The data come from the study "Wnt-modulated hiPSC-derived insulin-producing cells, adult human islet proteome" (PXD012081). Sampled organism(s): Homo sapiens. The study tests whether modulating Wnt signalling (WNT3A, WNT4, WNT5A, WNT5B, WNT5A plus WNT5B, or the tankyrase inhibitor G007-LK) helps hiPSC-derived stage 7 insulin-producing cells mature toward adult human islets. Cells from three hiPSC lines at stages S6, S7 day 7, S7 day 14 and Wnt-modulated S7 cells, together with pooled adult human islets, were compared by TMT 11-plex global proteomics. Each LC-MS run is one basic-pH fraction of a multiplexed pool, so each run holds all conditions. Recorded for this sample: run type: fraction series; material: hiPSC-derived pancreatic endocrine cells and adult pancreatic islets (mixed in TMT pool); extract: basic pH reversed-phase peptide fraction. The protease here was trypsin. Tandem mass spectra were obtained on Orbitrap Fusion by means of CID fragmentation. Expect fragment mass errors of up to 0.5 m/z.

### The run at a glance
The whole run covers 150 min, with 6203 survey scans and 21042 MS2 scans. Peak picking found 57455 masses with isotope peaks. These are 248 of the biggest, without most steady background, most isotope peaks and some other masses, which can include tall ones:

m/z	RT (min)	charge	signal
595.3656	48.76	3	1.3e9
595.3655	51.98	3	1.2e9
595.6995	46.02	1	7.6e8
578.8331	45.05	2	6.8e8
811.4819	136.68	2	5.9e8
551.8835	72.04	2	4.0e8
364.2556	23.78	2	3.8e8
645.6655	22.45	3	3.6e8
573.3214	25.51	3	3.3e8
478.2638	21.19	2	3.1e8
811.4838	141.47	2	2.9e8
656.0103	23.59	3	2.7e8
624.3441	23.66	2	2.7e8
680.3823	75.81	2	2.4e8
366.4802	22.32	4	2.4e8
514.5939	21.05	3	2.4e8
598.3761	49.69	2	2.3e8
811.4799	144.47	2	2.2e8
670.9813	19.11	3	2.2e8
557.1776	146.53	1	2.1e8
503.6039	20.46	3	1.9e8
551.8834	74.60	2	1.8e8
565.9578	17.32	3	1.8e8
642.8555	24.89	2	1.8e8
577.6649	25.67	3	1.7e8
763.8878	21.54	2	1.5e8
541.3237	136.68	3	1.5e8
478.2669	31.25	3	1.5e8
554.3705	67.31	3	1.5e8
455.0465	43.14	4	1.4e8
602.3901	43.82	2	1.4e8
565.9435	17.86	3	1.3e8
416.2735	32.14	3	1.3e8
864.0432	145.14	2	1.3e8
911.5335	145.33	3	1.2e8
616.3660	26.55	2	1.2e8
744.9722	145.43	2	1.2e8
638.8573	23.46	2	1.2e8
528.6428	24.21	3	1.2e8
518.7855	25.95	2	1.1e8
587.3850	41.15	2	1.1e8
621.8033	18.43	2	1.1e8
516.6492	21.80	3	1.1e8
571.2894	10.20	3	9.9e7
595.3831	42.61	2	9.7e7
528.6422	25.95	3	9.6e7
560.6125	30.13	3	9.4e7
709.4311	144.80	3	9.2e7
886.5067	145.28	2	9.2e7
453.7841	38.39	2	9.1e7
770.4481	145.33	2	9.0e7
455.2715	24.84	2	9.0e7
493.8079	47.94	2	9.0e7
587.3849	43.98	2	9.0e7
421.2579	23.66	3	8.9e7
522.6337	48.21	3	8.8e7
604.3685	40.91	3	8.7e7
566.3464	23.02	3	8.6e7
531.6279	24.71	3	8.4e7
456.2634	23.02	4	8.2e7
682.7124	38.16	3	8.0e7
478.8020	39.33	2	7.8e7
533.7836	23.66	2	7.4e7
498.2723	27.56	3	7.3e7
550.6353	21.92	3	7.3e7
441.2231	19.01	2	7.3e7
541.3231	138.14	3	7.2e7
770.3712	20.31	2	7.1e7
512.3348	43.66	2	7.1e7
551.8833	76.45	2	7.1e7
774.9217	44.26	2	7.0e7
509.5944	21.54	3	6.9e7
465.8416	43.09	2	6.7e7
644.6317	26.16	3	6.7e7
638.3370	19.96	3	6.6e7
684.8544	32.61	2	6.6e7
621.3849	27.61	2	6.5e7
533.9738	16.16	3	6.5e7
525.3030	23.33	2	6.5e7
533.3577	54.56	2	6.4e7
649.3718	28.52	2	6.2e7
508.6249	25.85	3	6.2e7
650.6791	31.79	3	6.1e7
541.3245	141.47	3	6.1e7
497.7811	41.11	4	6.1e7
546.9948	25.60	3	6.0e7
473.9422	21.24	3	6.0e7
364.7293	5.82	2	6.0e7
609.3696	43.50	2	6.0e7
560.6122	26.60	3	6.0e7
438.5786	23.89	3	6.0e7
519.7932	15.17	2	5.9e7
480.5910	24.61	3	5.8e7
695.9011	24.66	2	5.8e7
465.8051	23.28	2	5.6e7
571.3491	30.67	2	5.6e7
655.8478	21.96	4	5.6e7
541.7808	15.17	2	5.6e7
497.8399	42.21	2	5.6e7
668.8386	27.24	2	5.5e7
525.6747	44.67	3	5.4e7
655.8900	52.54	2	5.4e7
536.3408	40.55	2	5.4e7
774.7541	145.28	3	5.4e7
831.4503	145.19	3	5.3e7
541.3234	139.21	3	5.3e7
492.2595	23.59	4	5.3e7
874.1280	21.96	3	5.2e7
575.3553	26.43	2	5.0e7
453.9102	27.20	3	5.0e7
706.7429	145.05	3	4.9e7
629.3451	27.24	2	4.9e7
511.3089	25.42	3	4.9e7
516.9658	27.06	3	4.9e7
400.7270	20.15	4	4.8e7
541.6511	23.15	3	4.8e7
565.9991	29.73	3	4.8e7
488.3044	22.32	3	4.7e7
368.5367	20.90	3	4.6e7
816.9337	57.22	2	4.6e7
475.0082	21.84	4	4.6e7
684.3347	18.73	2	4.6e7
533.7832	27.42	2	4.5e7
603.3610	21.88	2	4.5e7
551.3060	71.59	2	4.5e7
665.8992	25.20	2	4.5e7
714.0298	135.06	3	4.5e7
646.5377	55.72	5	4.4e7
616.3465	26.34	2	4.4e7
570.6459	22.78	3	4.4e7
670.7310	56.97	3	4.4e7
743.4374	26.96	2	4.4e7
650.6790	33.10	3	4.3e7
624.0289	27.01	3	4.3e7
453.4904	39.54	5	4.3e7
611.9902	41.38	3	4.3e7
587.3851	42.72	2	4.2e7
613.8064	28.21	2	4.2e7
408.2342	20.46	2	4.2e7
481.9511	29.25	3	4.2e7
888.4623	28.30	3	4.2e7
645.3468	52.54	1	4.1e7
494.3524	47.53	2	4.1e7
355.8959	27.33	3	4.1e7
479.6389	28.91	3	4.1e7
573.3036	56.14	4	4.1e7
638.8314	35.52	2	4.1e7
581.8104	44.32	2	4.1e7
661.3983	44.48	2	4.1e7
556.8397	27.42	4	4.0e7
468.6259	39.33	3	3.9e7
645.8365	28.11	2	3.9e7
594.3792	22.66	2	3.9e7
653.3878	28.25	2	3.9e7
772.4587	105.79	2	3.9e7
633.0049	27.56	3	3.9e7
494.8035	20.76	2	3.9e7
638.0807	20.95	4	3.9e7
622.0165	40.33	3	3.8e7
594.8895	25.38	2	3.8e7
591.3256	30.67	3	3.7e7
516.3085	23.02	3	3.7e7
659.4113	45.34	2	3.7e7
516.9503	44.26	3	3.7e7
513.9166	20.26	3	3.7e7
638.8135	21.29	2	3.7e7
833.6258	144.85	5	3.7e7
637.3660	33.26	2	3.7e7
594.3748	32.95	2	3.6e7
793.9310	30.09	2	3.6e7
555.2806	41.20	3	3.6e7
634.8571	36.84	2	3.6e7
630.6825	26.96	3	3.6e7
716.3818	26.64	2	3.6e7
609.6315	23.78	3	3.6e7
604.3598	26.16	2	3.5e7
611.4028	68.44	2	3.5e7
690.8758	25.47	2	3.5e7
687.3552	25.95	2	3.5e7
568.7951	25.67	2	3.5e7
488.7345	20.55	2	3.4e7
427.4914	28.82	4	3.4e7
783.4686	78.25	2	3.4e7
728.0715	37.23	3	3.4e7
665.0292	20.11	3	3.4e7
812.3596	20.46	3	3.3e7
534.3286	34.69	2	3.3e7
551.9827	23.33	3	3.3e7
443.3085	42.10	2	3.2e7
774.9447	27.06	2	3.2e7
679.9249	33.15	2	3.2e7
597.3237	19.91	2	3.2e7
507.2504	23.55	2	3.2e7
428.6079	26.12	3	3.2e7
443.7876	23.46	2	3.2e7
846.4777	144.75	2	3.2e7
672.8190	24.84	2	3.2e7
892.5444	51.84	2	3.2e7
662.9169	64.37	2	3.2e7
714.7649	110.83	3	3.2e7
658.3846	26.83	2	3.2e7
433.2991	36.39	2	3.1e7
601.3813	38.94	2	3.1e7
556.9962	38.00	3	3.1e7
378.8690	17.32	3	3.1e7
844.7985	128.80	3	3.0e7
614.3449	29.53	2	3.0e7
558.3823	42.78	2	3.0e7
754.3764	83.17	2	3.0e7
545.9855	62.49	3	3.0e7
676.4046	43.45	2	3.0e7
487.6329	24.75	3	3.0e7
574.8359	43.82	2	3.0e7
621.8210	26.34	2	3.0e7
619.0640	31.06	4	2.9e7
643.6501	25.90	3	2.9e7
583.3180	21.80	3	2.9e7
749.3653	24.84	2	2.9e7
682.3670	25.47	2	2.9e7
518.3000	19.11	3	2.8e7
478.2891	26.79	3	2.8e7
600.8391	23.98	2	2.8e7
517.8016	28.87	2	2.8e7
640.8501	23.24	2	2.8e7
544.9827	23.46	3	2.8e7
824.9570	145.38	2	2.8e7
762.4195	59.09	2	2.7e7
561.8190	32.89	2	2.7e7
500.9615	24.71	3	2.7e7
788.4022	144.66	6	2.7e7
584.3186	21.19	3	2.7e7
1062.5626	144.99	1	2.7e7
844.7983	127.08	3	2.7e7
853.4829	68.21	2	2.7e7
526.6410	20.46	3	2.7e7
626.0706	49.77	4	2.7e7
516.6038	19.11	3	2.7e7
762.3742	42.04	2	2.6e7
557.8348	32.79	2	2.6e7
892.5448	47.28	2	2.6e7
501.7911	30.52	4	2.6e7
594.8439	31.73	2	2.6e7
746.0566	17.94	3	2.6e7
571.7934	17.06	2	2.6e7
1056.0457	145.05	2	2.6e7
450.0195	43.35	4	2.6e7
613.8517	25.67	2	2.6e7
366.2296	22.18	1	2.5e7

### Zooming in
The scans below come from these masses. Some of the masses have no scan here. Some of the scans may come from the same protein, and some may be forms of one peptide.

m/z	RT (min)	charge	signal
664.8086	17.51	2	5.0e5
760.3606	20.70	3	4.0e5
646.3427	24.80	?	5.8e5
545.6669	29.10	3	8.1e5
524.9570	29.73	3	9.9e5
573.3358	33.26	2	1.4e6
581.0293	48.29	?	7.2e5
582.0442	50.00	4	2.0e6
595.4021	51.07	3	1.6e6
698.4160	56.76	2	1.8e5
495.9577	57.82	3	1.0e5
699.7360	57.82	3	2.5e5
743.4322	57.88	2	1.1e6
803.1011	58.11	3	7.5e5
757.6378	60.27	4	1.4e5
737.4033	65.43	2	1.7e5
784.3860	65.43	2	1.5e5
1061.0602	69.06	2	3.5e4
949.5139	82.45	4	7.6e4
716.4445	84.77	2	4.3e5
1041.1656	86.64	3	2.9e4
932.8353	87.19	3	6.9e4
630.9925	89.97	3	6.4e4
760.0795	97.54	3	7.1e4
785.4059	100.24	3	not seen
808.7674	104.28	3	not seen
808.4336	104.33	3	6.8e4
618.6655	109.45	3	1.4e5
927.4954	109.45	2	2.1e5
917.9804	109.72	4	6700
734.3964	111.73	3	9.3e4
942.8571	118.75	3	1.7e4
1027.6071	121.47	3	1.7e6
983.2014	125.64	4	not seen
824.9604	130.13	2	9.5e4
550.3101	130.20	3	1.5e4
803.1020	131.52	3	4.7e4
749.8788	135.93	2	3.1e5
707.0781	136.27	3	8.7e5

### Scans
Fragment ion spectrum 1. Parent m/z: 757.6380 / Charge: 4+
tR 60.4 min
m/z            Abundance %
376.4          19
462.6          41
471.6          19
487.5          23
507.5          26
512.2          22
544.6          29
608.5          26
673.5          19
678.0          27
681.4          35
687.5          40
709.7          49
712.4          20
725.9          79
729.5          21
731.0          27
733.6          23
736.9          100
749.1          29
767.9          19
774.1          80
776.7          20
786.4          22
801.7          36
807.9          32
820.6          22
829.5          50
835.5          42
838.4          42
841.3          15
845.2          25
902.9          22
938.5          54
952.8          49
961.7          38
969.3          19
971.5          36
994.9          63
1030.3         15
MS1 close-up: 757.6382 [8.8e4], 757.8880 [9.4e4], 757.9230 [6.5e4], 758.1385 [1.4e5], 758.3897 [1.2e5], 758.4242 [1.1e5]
Peptide call: (+229.16)-EQPQQTVIADHSLSASHMETTMK(+229.16)
Estimated probability: 99%
Other candidates: none
Fragment assignments:
* 376.4 = y1
* 471.6 = b6^2+
* 487.5 = b2
* 507.5 = y2
* 608.5 = y3
* 687.5 = b17^3+
* 709.7 = y4
* 712.4 = b4
* 776.7 = y12^2+
* 820.6 = y5-18
* 838.4 = y5
* 845.2 = y13^2+
* 902.9 = y14^2+
* 961.7 = b16^2+
* 994.9 = y16^2+
* 1030.3 = b17^2+

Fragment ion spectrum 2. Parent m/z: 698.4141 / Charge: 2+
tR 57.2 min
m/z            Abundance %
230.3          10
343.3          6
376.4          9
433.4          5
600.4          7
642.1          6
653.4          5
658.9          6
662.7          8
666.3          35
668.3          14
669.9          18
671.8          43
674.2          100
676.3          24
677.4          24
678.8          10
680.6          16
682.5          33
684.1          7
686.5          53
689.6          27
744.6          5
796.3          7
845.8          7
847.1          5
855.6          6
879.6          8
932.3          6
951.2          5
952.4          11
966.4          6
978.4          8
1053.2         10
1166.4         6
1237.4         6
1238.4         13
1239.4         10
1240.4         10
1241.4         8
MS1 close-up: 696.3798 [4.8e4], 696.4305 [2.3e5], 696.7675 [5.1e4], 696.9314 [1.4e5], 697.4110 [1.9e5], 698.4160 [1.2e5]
Peptide call: (+229.16)-SIGLAYEGK(+229.16)
Estimated probability: 90%
Other candidates: none
Fragment assignments:
* 376.4 = y1
* 433.4 = y2
* 600.4 = b4
* 653.4 = b5-18
* 689.6 = parent-18^2+
* 796.3 = y5
* 966.4 = y7

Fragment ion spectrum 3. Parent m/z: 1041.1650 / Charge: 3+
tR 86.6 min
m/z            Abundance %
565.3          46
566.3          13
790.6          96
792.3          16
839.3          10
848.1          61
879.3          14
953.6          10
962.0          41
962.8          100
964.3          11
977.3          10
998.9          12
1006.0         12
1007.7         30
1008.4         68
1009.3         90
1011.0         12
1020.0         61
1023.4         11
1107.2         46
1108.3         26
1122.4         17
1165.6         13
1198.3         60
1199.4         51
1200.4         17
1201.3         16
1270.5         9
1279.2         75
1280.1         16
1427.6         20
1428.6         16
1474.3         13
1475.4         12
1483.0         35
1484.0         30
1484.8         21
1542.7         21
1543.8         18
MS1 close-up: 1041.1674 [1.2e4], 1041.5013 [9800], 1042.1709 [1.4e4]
Peptide call: (+229.16)-GYDSAGVGFDGGN(+0.98)DK(+229.16)DWEANAC(+57.02)K(+229.16)
Estimated probability: 85%
Other candidates: none
Fragment assignments:
* 565.3 = b3
* 566.3 = b3 isotope
* 790.6 = y9^2+
* 792.3 = y5
* 848.1 = y10^2+
* 879.3 = b7
* 953.6 = y13-18^2+
* 962.8 = y13^2+
* 998.9 = b16-18^2+
* 1008.4 = b16^2+
* 1011.0 = y14-18^2+
* 1020.0 = y14^2+
* 1122.4 = y16^2+
* 1165.6 = b18^2+
* 1279.2 = y20^2+
* 1427.6 = b13
* 1428.6 = b13 isotope
* 1542.7 = b14
* 1543.8 = b14 isotope

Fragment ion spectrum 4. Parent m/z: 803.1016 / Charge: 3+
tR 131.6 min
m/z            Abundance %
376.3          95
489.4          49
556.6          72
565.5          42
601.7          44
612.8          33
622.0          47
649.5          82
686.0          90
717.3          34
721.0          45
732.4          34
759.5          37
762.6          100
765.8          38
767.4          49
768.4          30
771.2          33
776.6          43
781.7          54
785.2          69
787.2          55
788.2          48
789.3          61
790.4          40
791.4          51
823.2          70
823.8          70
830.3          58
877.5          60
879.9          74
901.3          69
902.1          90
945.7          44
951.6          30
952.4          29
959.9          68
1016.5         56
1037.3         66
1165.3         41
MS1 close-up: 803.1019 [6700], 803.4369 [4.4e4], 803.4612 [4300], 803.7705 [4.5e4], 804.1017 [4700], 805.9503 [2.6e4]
Peptide call: (+229.16)-RAMEIPTTIQC(+57.02)DLC(+57.02)LK(+229.16)
Estimated probability: 99%
Other candidates: none
Fragment assignments:
* 376.3 = y1
* 489.4 = y2
* 565.5 = b8^2+
* 622.0 = b9^2+
* 649.5 = y3
* 686.0 = b10^2+
* 762.6 = y4
* 877.5 = y5
* 879.9 = b13^2+
* 1016.5 = b15^2+

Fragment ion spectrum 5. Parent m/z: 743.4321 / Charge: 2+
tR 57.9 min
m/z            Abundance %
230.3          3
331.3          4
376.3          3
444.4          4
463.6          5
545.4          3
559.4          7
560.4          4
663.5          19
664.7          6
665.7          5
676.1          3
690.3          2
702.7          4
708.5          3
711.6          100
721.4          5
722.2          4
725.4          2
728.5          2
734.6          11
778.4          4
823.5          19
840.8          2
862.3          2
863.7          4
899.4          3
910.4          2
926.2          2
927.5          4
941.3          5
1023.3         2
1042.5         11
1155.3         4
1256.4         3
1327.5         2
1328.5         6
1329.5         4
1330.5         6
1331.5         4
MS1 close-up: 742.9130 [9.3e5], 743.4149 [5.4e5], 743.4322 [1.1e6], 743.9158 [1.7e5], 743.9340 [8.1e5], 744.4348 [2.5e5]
Peptide call: (+229.16)-TITYDSLSK(+229.16)
Estimated probability: 99%
Other candidates: none
Fragment assignments:
* 331.3 = b1
* 376.3 = y1
* 444.4 = b2
* 545.4 = b3
* 559.4 = y3-17
* 663.5 = y4
* 690.3 = b4-18
* 708.5 = b4
* 734.6 = parent-18^2+
* 778.4 = y5
* 823.5 = b5
* 910.4 = b6
* 1042.5 = y7

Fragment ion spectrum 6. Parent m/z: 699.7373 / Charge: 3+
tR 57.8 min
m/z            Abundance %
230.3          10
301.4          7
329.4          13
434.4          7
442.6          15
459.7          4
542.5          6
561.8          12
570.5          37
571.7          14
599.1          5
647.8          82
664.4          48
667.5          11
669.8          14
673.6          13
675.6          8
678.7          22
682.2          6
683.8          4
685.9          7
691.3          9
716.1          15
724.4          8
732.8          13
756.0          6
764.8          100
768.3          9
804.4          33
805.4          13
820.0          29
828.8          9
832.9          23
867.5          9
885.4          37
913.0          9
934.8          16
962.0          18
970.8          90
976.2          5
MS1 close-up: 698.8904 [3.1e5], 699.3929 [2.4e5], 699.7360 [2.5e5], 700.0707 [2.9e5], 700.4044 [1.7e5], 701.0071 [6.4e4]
Peptide call: (+229.16)-VLQPPK(+229.16)GDVAAEC(+57.02)VR
Estimated probability: 99%
Other candidates: none
Fragment assignments:
* 301.4 = a1
* 329.4 = b1
* 434.4 = y3
* 442.6 = b2
* 542.5 = a3
* 561.8 = b6^2+
* 570.5 = b3
* 571.7 = b3 isotope
* 647.8 = b8^2+
* 667.5 = b4 or y10^2+
* 716.1 = y11^2+
* 732.8 = b10^2+
* 764.8 = y12^2+
* 768.3 = b11^2+
* 804.4 = y7
* 805.4 = y7 isotope
* 828.8 = y13^2+
* 832.9 = b12^2+
* 885.4 = y14^2+
* 913.0 = b13^2+
* 962.0 = b14^2+

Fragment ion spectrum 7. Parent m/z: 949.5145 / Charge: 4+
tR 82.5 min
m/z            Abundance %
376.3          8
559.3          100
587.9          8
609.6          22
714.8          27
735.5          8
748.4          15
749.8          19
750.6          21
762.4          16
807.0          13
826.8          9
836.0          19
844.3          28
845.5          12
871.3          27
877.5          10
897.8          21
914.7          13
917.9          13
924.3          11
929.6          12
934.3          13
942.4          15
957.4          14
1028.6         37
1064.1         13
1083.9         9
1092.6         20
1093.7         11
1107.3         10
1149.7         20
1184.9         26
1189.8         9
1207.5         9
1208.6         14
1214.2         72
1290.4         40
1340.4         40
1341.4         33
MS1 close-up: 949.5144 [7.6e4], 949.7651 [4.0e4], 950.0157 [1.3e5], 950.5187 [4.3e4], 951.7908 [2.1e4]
Peptide call: (+229.16)-ENK(+229.16)GNDTPLALESTNTEK(+229.16)ETSLEETK(+229.16)
Estimated probability: 99%
Other candidates: none
Fragment assignments:
* 376.3 = y1
* 559.3 = b6^2+
* 609.6 = b7^2+
* 735.5 = y4
* 749.8 = b10^2+
* 871.3 = b12^2+
* 914.7 = b13^2+
* 934.3 = y12^2+
* 1092.6 = y15^2+
* 1107.3 = b24^3+
* 1184.9 = y17^2+
* 1340.4 = y20^2+

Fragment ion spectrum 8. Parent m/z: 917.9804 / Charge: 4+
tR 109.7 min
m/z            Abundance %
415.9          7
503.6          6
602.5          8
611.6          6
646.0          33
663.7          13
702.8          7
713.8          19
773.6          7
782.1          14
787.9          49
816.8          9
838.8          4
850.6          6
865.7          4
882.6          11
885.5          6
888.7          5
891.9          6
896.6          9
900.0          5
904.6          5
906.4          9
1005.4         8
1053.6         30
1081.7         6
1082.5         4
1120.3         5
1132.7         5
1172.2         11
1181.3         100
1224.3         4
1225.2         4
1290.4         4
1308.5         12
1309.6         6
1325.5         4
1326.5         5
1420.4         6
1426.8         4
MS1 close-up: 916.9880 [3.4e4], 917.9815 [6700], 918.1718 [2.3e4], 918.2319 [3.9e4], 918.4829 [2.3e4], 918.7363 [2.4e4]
Peptide call: (+229.16)-VVDESFVDTSPTGPSSADATTSSEELPK(+229.16)K(+229.16)
Estimated probability: 90%
Other candidates: none
Fragment assignments:
* 415.9 = y3^2+
* 702.8 = y16^3+
* 787.9 = y19^3+
* 816.8 = y20^3+
* 882.6 = y12^2+
* 906.4 = b6
* 1005.4 = b7
* 1053.6 = y16^2+
* 1120.3 = b8
* 1132.7 = y18^2+
* 1172.2 = y19-18^2+
* 1181.3 = y19^2+
* 1308.5 = b10
* 1309.6 = b10 isotope

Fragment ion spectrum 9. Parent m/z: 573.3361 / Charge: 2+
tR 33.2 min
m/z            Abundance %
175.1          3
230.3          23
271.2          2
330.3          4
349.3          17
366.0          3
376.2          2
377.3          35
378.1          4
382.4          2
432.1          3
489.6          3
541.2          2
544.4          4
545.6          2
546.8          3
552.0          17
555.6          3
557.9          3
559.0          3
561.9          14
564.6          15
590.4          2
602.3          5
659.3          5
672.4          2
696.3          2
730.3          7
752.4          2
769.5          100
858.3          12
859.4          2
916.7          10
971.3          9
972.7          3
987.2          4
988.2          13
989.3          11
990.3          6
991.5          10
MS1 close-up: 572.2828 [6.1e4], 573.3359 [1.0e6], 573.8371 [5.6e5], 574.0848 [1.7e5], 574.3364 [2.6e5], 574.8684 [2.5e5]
Peptide call: (+229.16)-FPQGAQLR
Estimated probability: 99%
Other candidates: none
Fragment assignments:
* 175.1 = y1
* 271.2 = y2-17
* 349.3 = a1
* 377.3 = b1
* 378.1 = b1 isotope
* 544.4 = y5
* 545.6 = y5 isotope
* 564.6 = parent-18^2+
* 602.3 = b3
* 659.3 = b4
* 672.4 = y6
* 730.3 = b5
* 752.4 = y7-17
* 769.5 = y7
* 858.3 = b6
* 859.4 = b6 isotope
* 971.3 = b7

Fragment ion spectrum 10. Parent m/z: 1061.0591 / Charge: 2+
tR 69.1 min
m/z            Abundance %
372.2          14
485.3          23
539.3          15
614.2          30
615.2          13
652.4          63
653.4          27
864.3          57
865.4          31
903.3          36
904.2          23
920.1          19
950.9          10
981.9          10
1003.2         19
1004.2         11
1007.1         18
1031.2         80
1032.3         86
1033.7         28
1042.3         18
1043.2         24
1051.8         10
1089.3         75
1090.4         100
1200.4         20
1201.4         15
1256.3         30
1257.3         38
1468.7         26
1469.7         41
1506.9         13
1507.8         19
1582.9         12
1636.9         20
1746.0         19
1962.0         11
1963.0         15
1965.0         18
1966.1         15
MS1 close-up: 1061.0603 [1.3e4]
Peptide call: (+229.16)-AAIEC(+57.02)EQPQ(+0.98)PDLYK(+229.16)
Estimated probability: 55%
Other candidates: (+229.16)-AAIEC(+57.02)EQ(+0.98)PQPDLYK(+229.16) - 25%; (+229.16)-AAIEC(+57.02)EQPQPDLYK(+229.16) via the M+1 peak - 10%
A deamidated peptide is hard to tell from a heavier isotope of the unmodified one.
Fragment assignments for the leading candidate:
* 372.2 = b2
* 485.3 = b3
* 539.3 = y2
* 614.2 = b4
* 615.2 = b4 isotope
* 652.4 = y3
* 653.4 = y3 isotope
* 864.3 = y5
* 865.4 = y5 isotope
* 903.3 = b6
* 904.2 = b6 isotope
* 1031.2 = b7
* 1051.8 = parent-18^2+
* 1090.4 = y7
* 1257.3 = b9
* 1469.7 = b11
* 1507.8 = y10
* 1582.9 = b12
* 1636.9 = y11
* 1746.0 = b13

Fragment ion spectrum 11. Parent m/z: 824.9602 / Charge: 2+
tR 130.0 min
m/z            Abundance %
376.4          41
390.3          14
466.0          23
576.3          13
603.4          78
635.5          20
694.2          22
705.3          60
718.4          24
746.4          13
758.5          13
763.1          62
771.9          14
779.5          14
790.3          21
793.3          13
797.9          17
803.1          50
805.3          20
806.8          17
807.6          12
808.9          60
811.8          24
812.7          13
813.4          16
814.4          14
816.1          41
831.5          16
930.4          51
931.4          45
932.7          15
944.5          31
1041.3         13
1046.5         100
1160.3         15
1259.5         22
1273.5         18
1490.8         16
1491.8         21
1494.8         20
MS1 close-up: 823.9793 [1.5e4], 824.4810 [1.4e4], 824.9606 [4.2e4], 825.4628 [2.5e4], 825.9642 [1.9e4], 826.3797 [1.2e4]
Peptide call: (+229.16)-C(+57.02)WEIIDNIK(+229.16)
Estimated probability: 99%
Other candidates: none
Fragment assignments:
* 376.4 = y1
* 390.3 = b1
* 576.3 = b2
* 603.4 = y3
* 705.3 = b3
* 718.4 = y4
* 790.3 = a4
* 813.4 = y5-18
* 816.1 = parent-18^2+
* 831.5 = y5
* 944.5 = y6
* 1046.5 = b6

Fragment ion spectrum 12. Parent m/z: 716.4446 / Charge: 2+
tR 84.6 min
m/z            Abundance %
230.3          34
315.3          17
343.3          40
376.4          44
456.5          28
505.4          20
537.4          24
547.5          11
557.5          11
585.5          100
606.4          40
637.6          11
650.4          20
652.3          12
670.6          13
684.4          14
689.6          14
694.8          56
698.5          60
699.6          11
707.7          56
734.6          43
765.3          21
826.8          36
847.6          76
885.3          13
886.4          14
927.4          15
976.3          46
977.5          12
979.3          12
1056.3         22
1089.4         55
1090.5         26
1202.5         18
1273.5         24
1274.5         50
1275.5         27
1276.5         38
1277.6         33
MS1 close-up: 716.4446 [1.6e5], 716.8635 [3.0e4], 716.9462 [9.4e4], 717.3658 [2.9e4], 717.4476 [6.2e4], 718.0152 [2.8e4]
Peptide call: (+229.16)-LLEIQTEK(+229.16)
Estimated probability: 99%
Other candidates: none
Fragment assignments:
* 315.3 = a1
* 343.3 = b1
* 376.4 = y1
* 456.5 = b2
* 505.4 = y2
* 557.5 = a3
* 585.5 = b3
* 606.4 = y3
* 670.6 = a4
* 698.5 = b4
* 699.6 = b4 isotope
* 707.7 = parent-18^2+
* 734.6 = y4
* 826.8 = b5
* 847.6 = y5
* 927.4 = b6
* 976.3 = y6
* 977.5 = y6 isotope
* 1089.4 = y7
* 1090.5 = y7 isotope

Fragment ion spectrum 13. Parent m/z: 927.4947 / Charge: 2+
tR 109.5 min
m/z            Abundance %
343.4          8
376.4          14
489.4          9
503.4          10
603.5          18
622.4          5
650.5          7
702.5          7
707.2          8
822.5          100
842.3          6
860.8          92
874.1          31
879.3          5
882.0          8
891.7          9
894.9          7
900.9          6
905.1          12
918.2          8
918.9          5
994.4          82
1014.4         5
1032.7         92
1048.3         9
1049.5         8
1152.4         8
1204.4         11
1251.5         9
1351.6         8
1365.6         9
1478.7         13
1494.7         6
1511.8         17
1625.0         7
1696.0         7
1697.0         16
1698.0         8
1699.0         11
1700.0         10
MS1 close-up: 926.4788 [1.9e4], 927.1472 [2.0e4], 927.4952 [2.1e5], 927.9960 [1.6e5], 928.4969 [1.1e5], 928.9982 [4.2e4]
Peptide call: (+229.16)-IC(+57.02)FGDGDGTVNLK(+229.16)
Estimated probability: 99%
Other candidates: none
Fragment assignments:
* 343.4 = b1
* 376.4 = y1
* 489.4 = y2
* 503.4 = b2
* 603.5 = y3
* 622.4 = a3
* 650.5 = b3
* 702.5 = y4
* 822.5 = b5
* 860.8 = y6
* 994.4 = b7
* 1032.7 = y8
* 1251.5 = b10
* 1365.6 = b11
* 1478.7 = b12
* 1494.7 = y12-17
* 1511.8 = y12

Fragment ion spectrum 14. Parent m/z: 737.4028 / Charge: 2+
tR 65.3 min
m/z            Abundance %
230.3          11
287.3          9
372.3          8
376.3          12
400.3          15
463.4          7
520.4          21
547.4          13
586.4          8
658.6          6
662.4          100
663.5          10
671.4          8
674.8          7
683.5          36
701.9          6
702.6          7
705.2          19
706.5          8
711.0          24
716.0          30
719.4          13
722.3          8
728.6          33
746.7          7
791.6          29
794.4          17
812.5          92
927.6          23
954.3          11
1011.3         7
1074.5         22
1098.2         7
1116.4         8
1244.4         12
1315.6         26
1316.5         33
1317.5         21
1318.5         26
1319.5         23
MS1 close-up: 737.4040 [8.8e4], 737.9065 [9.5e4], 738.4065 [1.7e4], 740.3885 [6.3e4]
Peptide call: (+229.16)-GLFDEYGSK(+229.16)
Estimated probability: 99%
Other candidates: none
Fragment assignments:
* 287.3 = b1
* 372.3 = a2
* 376.3 = y1
* 400.3 = b2
* 463.4 = y2
* 520.4 = y3
* 547.4 = b3
* 662.4 = b4
* 663.5 = b4 isotope
* 683.5 = y4
* 728.6 = parent-18^2+
* 791.6 = b5
* 794.4 = y5-18
* 812.5 = y5
* 927.6 = y6
* 954.3 = b6
* 1011.3 = b7
* 1074.5 = y7

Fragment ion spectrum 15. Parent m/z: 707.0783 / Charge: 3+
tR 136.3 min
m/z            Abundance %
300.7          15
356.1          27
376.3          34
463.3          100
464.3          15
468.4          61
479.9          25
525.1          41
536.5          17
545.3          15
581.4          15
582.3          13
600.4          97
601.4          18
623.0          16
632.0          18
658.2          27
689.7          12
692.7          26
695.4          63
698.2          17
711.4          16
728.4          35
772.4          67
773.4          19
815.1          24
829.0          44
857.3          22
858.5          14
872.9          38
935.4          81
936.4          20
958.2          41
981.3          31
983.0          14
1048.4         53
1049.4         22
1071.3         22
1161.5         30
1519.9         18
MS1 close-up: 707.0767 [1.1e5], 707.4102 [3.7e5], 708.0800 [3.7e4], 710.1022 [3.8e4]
Peptide call: (+229.16)-TTLLNYILTEQHSK(+229.16)
Estimated probability: 99%
Other candidates: none
Fragment assignments:
* 300.7 = y3^2+
* 376.3 = y1
* 463.3 = y2
* 464.3 = y2 isotope
* 468.4 = b6^2+
* 479.9 = y6^2+
* 525.1 = b7^2+
* 536.5 = y7^2+
* 545.3 = b3
* 581.4 = b8^2+
* 600.4 = y3
* 601.4 = y3 isotope
* 623.0 = b9-18^2+
* 632.0 = b9^2+
* 658.2 = b4
* 711.4 = y4-17
* 728.4 = y4
* 772.4 = b5
* 773.4 = b5 isotope
* 829.0 = b12^2+
* 857.3 = y5
* 872.9 = b13^2+
* 935.4 = b6
* 936.4 = b6 isotope
* 958.2 = y6
* 1048.4 = b7
* 1049.4 = b7 isotope
* 1071.3 = y7
* 1161.5 = b8
* 1519.9 = b11

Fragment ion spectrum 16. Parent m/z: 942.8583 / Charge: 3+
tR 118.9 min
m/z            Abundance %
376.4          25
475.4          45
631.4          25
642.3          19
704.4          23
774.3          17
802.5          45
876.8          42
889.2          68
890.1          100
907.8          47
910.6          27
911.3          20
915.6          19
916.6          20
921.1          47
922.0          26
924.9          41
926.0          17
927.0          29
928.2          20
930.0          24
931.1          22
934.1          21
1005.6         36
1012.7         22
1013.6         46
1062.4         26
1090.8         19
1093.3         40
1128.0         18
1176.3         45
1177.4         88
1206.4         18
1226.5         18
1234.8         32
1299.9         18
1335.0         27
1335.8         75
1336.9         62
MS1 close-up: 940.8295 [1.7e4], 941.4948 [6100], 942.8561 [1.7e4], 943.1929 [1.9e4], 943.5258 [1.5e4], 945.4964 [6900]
Peptide call: (+229.16)-EGPEC(+57.02)PPTVVVK(+229.16)EELGGDVK(+229.16)
Estimated probability: 99%
Other candidates: none
Fragment assignments:
* 376.4 = y1
* 475.4 = y2
* 642.3 = b4
* 704.4 = y5
* 802.5 = b5
* 876.8 = b12^2+
* 1005.6 = b14^2+
* 1013.6 = y15^2+
* 1062.4 = b15^2+
* 1090.8 = b16^2+
* 1093.3 = y16^2+
* 1206.4 = y18^2+
* 1226.5 = b19^2+
* 1234.8 = y19^2+

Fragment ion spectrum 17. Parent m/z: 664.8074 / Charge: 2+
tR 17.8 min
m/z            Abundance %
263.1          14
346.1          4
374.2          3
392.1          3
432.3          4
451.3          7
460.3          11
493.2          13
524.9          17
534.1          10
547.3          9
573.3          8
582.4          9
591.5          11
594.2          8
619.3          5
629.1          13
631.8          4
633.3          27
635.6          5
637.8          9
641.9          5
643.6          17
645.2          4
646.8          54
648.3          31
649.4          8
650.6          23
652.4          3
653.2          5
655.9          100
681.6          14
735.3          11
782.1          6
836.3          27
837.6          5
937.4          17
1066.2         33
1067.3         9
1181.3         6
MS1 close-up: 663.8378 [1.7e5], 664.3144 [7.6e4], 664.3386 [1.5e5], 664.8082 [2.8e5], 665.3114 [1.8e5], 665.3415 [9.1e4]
Peptide call: (+229.16)-GM(+15.99)LTSTTEDE
Estimated probability: 99%
Other candidates: none
Fragment assignments:
* 263.1 = y2
* 374.2 = y3-18
* 392.1 = y3
* 493.2 = y4
* 547.3 = b3
* 594.2 = y5
* 648.3 = b4
* 649.4 = b4 isotope
* 655.9 = parent-18^2+
* 735.3 = b5
* 782.1 = y7
* 836.3 = b6
* 937.4 = b7
* 1066.2 = b8
* 1067.3 = b8 isotope
* 1181.3 = b9

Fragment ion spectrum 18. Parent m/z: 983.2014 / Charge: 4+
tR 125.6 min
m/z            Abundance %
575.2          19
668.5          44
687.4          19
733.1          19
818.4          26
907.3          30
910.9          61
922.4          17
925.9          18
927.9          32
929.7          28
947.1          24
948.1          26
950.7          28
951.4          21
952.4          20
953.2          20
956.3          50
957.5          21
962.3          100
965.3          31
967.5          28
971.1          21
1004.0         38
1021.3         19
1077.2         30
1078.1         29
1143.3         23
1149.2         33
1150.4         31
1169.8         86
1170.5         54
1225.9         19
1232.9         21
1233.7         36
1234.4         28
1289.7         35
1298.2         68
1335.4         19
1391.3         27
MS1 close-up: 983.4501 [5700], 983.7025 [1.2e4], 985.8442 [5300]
Peptide call: (+229.16)-NQSQGYNQWQQGQFWGQK(+42.01)PWSQHYHQGYY
Estimated probability: 40%
Other candidates: none
Fragment assignments:
* 687.4 = b4
* 818.4 = y12^2+
* 907.3 = b6
* 910.9 = y14^2+
* 927.9 = y21^3+
* 962.3 = b14^2+
* 967.5 = y7
* 1004.0 = y15^2+
* 1021.3 = b7
* 1077.2 = y16^2+ or y8-18
* 1169.8 = y18^2+
* 1232.9 = b18^2+
* 1234.4 = y19^2+
* 1298.2 = y20^2+
* 1335.4 = b9
* 1391.3 = y21^2+

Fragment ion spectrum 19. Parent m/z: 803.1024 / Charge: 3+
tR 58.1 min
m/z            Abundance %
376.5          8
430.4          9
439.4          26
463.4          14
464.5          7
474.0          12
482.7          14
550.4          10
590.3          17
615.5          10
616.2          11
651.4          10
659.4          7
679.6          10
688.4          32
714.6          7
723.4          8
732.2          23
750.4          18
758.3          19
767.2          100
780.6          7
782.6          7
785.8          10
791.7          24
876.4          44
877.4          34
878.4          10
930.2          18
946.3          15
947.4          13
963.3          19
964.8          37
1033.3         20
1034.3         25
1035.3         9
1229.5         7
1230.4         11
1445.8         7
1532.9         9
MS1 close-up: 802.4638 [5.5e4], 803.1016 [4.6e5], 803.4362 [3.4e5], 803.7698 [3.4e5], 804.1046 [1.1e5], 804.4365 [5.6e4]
Peptide call: (+229.16)-LSPQGYASPVSQSPQTSSK(+229.16)
Estimated probability: 99%
Other candidates: none
Fragment assignments:
* 463.4 = y2
* 550.4 = y3
* 590.3 = y9^2+
* 615.5 = b10^2+
* 651.4 = y4
* 767.2 = y13^2+
* 876.4 = y6
* 946.3 = b7 or y7-17
* 963.3 = y7
* 1033.3 = b8 or y18^2+
* 1229.5 = b10
* 1532.9 = y13

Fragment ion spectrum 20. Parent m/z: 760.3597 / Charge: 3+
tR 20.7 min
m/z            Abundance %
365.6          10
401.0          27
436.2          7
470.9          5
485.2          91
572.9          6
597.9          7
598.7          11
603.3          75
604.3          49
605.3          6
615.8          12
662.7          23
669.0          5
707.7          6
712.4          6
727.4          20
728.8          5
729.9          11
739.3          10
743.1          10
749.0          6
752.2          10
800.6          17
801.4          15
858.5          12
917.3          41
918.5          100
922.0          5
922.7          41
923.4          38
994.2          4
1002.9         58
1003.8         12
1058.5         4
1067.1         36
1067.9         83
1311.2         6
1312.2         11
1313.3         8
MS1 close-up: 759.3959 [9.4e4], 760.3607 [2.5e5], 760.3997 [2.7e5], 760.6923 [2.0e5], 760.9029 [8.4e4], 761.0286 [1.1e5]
Peptide call: (+229.16)-K(+229.16)AAAPAPEEEM(+15.99)DEC(+57.02)EQ
Estimated probability: 99%
Other candidates: none
Fragment assignments:
* 365.6 = b3^2+
* 401.0 = b4^2+
* 436.2 = y3
* 485.2 = b6^2+
* 597.9 = b8^2+
* 662.7 = b9^2+
* 712.4 = b3-17
* 727.4 = b10^2+
* 800.6 = b4 or b11^2+
* 922.7 = b13^2+
* 1002.9 = b14^2+
* 1067.1 = b15^2+

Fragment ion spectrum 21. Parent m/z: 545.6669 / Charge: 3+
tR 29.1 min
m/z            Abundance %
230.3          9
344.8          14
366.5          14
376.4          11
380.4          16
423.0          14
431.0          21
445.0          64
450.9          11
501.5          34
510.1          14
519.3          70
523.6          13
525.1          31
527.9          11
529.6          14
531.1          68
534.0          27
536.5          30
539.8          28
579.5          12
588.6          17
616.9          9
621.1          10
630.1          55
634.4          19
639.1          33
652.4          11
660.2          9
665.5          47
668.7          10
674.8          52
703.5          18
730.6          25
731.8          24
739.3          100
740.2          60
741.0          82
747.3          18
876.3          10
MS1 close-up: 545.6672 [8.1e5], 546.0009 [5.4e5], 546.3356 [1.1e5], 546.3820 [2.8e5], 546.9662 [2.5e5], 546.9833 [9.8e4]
Peptide call: (+229.16)-K(+229.16)TAEISSTALR
Estimated probability: 99%
Other candidates: none
Fragment assignments:
* 344.8 = b2^2+
* 380.4 = b3^2+
* 445.0 = b4^2+
* 501.5 = b5^2+
* 525.1 = y10^2+
* 539.8 = parent-18^3+
* 579.5 = b7-18^2+
* 588.6 = b7^2+
* 634.4 = y6
* 639.1 = b8^2+
* 665.5 = b9-18^2+
* 674.8 = b9^2+
* 747.3 = y7

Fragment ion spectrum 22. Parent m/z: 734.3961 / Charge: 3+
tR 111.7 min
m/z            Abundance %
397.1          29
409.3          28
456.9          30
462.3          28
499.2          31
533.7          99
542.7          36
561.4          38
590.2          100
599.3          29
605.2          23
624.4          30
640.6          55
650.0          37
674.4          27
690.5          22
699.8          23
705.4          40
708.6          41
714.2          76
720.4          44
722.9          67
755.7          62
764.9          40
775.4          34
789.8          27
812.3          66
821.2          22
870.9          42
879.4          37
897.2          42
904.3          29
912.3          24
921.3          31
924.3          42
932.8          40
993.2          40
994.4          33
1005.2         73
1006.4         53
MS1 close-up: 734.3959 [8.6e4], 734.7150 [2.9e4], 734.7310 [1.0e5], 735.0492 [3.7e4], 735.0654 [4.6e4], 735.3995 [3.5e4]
Peptide call: (+229.16)-LGHSPAFGSITETIVTGER
Estimated probability: 99%
Other candidates: none
Fragment assignments:
* 397.1 = b6^2+
* 462.3 = y4
* 542.7 = b9^2+
* 561.4 = y5
* 599.3 = b10^2+
* 624.4 = b4
* 674.4 = y6
* 705.4 = y13^2+
* 714.2 = b12^2+
* 775.4 = y7
* 789.8 = y15^2+
* 821.2 = b14^2+
* 870.9 = b15^2+
* 904.3 = y8

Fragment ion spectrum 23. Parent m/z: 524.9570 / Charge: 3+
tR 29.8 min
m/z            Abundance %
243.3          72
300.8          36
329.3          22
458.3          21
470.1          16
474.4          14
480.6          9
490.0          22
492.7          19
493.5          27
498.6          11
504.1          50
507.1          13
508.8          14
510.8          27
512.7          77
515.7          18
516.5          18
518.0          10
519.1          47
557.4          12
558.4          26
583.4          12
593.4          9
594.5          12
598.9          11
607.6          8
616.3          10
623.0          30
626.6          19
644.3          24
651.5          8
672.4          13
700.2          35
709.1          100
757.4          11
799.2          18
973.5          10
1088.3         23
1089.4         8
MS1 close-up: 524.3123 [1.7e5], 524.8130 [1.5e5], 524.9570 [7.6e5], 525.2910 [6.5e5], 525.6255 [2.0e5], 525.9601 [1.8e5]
Peptide call: (+229.16)-VEVSLSEDRGPR
Estimated probability: 99%
Other candidates: none
Fragment assignments:
* 243.3 = y4^2+
* 300.8 = y5^2+
* 329.3 = y3 or b1
* 458.3 = b2
* 508.8 = y9^2+
* 519.1 = parent-18^3+
* 557.4 = b3
* 558.4 = y10^2+
* 583.4 = y5-17
* 623.0 = y11^2+ or b9^2+
* 644.3 = b4
* 651.5 = b10^2+
* 700.2 = b11^2+
* 757.4 = b5
* 973.5 = b7

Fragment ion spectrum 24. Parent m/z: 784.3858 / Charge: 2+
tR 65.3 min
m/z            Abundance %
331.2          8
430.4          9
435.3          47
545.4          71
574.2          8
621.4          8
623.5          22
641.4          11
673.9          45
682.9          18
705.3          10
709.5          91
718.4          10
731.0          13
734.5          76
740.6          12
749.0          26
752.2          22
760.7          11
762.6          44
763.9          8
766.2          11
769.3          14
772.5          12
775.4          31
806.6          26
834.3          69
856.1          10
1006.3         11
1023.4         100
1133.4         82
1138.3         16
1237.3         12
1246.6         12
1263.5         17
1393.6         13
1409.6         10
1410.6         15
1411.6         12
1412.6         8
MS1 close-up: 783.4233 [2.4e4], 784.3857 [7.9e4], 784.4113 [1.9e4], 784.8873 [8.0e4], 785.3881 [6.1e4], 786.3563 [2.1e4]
Peptide call: (+229.16)-TVDC(+57.02)EPSDLFR
Estimated probability: 99%
Other candidates: none
Fragment assignments:
* 331.2 = b1
* 430.4 = b2
* 435.3 = y3
* 545.4 = b3
* 705.3 = b4
* 734.5 = y6
* 775.4 = parent-18^2+
* 834.3 = b5
* 1006.3 = y8-17
* 1023.4 = y8
* 1133.4 = b8
* 1138.3 = y9
* 1237.3 = y10
* 1246.6 = b9
* 1393.6 = b10

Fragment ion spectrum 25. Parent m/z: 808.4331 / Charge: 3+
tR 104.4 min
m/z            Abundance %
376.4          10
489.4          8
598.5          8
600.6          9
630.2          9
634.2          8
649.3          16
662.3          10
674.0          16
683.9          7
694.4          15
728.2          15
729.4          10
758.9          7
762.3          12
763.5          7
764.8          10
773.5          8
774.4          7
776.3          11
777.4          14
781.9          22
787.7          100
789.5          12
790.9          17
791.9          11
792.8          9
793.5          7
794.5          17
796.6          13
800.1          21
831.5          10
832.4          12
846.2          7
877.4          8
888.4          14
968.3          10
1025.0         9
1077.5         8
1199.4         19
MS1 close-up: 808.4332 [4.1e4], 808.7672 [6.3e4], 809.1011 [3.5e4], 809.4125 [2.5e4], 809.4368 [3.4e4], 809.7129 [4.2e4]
Compared with scan 4, the neutral mass is about 15.99 Da heavier. Shared peaks include that scan's y1, y2, y3, y4 and y5. Shifted by that mass, divided by the ion's charge: scan 4's b9^2+ to 630.2.
Peptide call: (+229.16)-RAM(+15.99)EIPTTIQC(+57.02)DLC(+57.02)LK(+229.16)
Estimated probability: 90%
Other candidates: none
Fragment assignments:
* 376.4 = y1
* 489.4 = y2
* 630.2 = b9^2+
* 649.3 = y3
* 762.3 = y4
* 763.5 = y4 isotope
* 764.8 = b11-18^2+
* 789.5 = y11^2+
* 831.5 = b12^2+
* 877.4 = y5
* 888.4 = b13^2+
* 968.3 = b14^2+

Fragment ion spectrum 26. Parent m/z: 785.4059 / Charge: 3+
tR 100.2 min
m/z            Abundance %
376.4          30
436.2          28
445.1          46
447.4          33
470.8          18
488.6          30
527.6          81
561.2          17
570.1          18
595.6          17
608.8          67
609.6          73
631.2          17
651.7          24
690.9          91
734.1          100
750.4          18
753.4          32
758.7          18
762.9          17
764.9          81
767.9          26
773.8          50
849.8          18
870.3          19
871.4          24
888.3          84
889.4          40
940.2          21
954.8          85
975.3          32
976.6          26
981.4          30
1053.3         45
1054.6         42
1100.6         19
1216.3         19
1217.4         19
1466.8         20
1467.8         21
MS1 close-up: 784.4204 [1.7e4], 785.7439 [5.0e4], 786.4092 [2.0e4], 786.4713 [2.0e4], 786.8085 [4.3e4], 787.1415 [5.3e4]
Peptide call: (+229.16)-NTGYQFIYYSPENTAK(+229.16)
Estimated probability: 99%
Other candidates: none
Fragment assignments:
* 376.4 = y1
* 445.1 = b2
* 447.4 = y2
* 470.8 = b6^2+
* 561.2 = y8-17^2+ or y8-18^2+
* 570.1 = y8^2+
* 608.8 = b8^2+
* 651.7 = y9^2+
* 734.1 = b10^2+
* 870.3 = y6-18
* 871.4 = y6-17
* 888.3 = y6
* 889.4 = y6 isotope
* 940.2 = b6
* 954.8 = b14^2+
* 975.3 = y7
* 1053.3 = b7
* 1216.3 = b8
* 1466.8 = b10
* 1467.8 = b10 isotope

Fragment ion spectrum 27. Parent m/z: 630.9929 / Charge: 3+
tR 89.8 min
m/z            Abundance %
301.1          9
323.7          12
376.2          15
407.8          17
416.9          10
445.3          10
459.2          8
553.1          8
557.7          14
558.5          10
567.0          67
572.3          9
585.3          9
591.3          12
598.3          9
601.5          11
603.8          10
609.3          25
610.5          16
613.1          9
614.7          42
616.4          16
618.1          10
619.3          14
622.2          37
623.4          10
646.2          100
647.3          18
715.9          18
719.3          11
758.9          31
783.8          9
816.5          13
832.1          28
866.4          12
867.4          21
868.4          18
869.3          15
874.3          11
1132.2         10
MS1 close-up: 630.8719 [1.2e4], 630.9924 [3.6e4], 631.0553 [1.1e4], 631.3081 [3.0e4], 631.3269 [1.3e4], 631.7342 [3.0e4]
Peptide call: (+229.16)-AIAM(+15.99)SLGQDIPMDQR
Estimated probability: 90%
Other candidates: none
Fragment assignments:
* 301.1 = b1
* 323.7 = y5^2+
* 445.3 = b7^2+
* 557.7 = b9-18^2+
* 567.0 = b9^2+
* 614.7 = b10-18^2+
* 646.2 = y5
* 647.3 = y5 isotope
* 719.3 = b5
* 758.9 = y6
* 874.3 = y7

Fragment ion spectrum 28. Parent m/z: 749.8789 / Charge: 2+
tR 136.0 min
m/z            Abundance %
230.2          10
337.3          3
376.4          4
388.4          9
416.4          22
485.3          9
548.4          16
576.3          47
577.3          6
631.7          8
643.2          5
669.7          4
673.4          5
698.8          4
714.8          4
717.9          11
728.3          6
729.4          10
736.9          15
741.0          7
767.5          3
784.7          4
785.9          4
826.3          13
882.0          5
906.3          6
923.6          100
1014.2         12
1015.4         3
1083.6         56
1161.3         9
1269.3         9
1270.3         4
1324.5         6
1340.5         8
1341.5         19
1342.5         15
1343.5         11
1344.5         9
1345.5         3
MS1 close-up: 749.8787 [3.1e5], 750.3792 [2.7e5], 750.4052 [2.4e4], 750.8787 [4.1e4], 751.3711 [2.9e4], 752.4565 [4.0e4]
Peptide call: (+229.16)-WC(+57.02)PPPFFYR
Estimated probability: 99%
Other candidates: none
Fragment assignments:
* 388.4 = a1
* 416.4 = b1
* 485.3 = y3
* 548.4 = a2
* 576.3 = b2
* 577.3 = b2 isotope
* 673.4 = b3
* 729.4 = y5
* 741.0 = parent-18^2+
* 826.3 = y6
* 923.6 = y7
* 1014.2 = b6
* 1015.4 = b6 isotope
* 1083.6 = y8
* 1161.3 = b7
* 1324.5 = b8

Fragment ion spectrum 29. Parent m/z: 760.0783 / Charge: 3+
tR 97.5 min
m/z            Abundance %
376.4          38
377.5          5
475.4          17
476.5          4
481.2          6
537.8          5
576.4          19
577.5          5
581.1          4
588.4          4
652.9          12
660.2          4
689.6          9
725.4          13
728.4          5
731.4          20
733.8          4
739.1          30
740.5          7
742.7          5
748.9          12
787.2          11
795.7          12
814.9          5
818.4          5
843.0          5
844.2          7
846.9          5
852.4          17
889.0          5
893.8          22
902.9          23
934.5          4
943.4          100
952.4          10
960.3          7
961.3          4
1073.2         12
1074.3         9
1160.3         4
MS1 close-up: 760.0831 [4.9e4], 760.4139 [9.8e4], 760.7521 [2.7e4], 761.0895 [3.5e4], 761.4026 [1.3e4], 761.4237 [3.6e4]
Peptide call: (+229.16)-SLTDENALSGNEELTVK(+229.16)
Estimated probability: 99%
Other candidates: none
Fragment assignments:
* 376.4 = y1
* 377.5 = y1 isotope
* 475.4 = y2
* 476.5 = y2 isotope
* 576.4 = y3
* 577.5 = y3 isotope
* 581.1 = b9^2+
* 660.2 = y10^2+
* 689.6 = y4
* 731.4 = b12^2+
* 795.7 = b13^2+
* 818.4 = y5
* 843.0 = b14-18^2+
* 852.4 = b14^2+
* 893.8 = b15-18^2+
* 902.9 = b15^2+
* 943.4 = b16-18^2+ or b7-17
* 952.4 = b16^2+

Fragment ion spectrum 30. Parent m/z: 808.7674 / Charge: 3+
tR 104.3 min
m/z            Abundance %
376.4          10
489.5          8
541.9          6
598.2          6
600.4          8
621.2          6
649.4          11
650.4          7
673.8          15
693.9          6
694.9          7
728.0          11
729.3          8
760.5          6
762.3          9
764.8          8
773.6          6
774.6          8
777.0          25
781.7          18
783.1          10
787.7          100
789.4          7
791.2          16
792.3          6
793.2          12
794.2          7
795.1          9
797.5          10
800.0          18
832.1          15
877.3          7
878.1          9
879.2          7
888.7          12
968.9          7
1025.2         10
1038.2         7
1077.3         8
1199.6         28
Peptide call: (+229.16)-RAM(+15.99)EIPTTIQC(+57.02)DLC(+57.02)LK(+229.16) via the M+1 peak
Estimated probability: 30%
Other candidates: none
Fragment assignments:
* 376.4 = y1
* 489.5 = y2
* 649.4 = y3
* 693.9 = b10^2+
* 762.3 = y4
* 789.4 = y11^2+
* 877.3 = y5

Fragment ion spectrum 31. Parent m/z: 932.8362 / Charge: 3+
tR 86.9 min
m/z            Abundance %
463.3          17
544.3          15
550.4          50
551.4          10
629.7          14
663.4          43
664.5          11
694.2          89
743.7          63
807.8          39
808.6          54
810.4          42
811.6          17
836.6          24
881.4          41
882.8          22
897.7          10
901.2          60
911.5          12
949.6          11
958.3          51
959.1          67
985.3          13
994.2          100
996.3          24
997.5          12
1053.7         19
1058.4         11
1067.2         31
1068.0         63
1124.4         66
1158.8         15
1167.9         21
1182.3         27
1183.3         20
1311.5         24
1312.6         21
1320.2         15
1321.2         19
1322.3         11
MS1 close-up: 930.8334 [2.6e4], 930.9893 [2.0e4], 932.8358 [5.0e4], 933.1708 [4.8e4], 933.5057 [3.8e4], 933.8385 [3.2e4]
Peptide call: (+229.16)-QK(+229.16)ELENGEVEGEDAFLSSK(+229.16)
Estimated probability: 99%
Other candidates: none
Fragment assignments:
* 463.3 = y2
* 550.4 = y3
* 551.4 = y3 isotope
* 629.7 = b7^2+
* 663.4 = y4
* 664.5 = y4 isotope
* 694.2 = b8^2+
* 743.7 = b9^2+
* 807.8 = b10^2+
* 810.4 = y5
* 836.6 = b11^2+
* 881.4 = y6
* 901.2 = b12^2+
* 911.5 = y15-18^2+
* 949.6 = b13-18^2+
* 958.3 = b13^2+
* 994.2 = b14^2+
* 996.3 = y7
* 997.5 = y7 isotope
* 1058.4 = b15-18^2+ or a5
* 1068.0 = b15^2+
* 1124.4 = b16^2+
* 1167.9 = b17^2+
* 1182.3 = y9
* 1183.3 = y9 isotope
* 1311.5 = y10
* 1312.6 = y10 isotope

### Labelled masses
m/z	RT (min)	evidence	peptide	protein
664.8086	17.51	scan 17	(+229.16)-GM(+15.99)LTSTTEDE	CDS2
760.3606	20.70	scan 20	(+229.16)-K(+229.16)AAAPAPEEEM(+15.99)DEC(+57.02)EQ	EEF1G
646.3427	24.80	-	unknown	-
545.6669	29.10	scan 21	(+229.16)-K(+229.16)TAEISSTALR	PPIP5K2
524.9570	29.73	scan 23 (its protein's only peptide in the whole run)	(+229.16)-VEVSLSEDRGPR	FRAS1 (rests on one peptide)
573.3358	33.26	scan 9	(+229.16)-FPQGAQLR	NLRP2 (or a close relative)
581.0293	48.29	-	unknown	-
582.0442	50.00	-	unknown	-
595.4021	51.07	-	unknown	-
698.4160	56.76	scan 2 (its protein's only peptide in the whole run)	(+229.16)-SIGLAYEGK(+229.16)	FST (rests on one peptide)
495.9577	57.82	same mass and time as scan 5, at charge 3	(+229.16)-TITYDSLSK(+229.16)	FLRT3
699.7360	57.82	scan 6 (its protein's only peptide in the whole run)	(+229.16)-VLQPPK(+229.16)GDVAAEC(+57.02)VR	COMTD1 (rests on one peptide)
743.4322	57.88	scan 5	(+229.16)-TITYDSLSK(+229.16)	FLRT3
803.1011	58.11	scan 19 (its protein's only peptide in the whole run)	(+229.16)-LSPQGYASPVSQSPQTSSK(+229.16)	GATA4 (rests on one peptide)
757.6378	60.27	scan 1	(+229.16)-EQPQQTVIADHSLSASHMETTMK(+229.16)	THOC5
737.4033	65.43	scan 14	(+229.16)-GLFDEYGSK(+229.16)	HSP90B1 (or a close relative)
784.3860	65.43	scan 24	(+229.16)-TVDC(+57.02)EPSDLFR	CDS2
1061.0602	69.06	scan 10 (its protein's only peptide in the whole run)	(+229.16)-AAIEC(+57.02)EQPQ(+0.98)PDLYK(+229.16) (uncertain)	ATP11C (rests on one peptide)
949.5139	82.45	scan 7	(+229.16)-ENK(+229.16)GNDTPLALESTNTEK(+229.16)ETSLEETK(+229.16)	HUWE1
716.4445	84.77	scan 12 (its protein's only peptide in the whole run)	(+229.16)-LLEIQTEK(+229.16)	CENPH (rests on one peptide)
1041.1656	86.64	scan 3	(+229.16)-GYDSAGVGFDGGN(+0.98)DK(+229.16)DWEANAC(+57.02)K(+229.16)	GFPT1
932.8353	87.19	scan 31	(+229.16)-QK(+229.16)ELENGEVEGEDAFLSSK(+229.16)	LUZP1
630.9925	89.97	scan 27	(+229.16)-AIAM(+15.99)SLGQDIPMDQR	HUWE1
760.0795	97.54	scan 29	(+229.16)-SLTDENALSGNEELTVK(+229.16)	HSP90B1
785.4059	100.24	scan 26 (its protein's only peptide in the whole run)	(+229.16)-NTGYQFIYYSPENTAK(+229.16)	INPP4B (rests on one peptide)
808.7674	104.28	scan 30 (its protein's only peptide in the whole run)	(+229.16)-RAM(+15.99)EIPTTIQC(+57.02)DLC(+57.02)LK(+229.16) via the M+1 peak (only a guess)	MORC2, if the peptide is right (rests on one peptide)
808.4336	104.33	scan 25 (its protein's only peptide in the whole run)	(+229.16)-RAM(+15.99)EIPTTIQC(+57.02)DLC(+57.02)LK(+229.16)	MORC2 (rests on one peptide)
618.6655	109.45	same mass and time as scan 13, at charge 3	(+229.16)-IC(+57.02)FGDGDGTVNLK(+229.16)	PLA2G15
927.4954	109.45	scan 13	(+229.16)-IC(+57.02)FGDGDGTVNLK(+229.16)	PLA2G15
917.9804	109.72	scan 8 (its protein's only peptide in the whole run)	(+229.16)-VVDESFVDTSPTGPSSADATTSSEELPK(+229.16)K(+229.16)	POLR3H (rests on one peptide)
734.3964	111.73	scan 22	(+229.16)-LGHSPAFGSITETIVTGER	FLRT3
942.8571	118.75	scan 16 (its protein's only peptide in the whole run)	(+229.16)-EGPEC(+57.02)PPTVVVK(+229.16)EELGGDVK(+229.16)	KDM5C (rests on one peptide)
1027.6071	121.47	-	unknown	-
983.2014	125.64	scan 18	(+229.16)-NQSQGYNQWQQGQFWGQK(+42.01)PWSQHYHQGYY (only a guess)	HNRNPU, if the peptide is right
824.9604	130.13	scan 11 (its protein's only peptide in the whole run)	(+229.16)-C(+57.02)WEIIDNIK(+229.16)	FSD1L (rests on one peptide)
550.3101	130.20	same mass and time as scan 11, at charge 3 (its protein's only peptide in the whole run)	(+229.16)-C(+57.02)WEIIDNIK(+229.16)	FSD1L (rests on one peptide)
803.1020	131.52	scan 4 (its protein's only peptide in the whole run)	(+229.16)-RAMEIPTTIQC(+57.02)DLC(+57.02)LK(+229.16)	MORC2 (rests on one peptide)
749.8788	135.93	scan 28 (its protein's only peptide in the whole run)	(+229.16)-WC(+57.02)PPPFFYR	YBX2 (rests on one peptide)
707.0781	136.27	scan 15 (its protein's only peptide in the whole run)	(+229.16)-TTLLNYILTEQHSK(+229.16)	ZNG1E (or a close relative) (rests on one peptide)

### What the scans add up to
- Scans 5 and 22: 2 peptides of Leucine-rich repeat transmembrane protein FLRT3 (FLRT3, Q9NZU0). These scans cover residues 118-126 and 443-461 of its 649 residues.
- Scans 7 and 27: 2 peptides of E3 ubiquitin-protein ligase HUWE1 (HUWE1, Q7Z6Z7). These scans cover residues 1378-1392 and 1716-1741 of its 4374 residues.
- Scans 14 and 29: 2 peptides of Endoplasmin (HSP90B1, P14625). These scans cover residues 119-135 and 396-404 of its 803 residues. 1 of the peptides could also come from a close relative.
- Scans 17 and 24: 2 peptides of Phosphatidate cytidylyltransferase 2 (CDS2, O95674). These scans cover residues 301-311 and 436-445 of its 445 residues.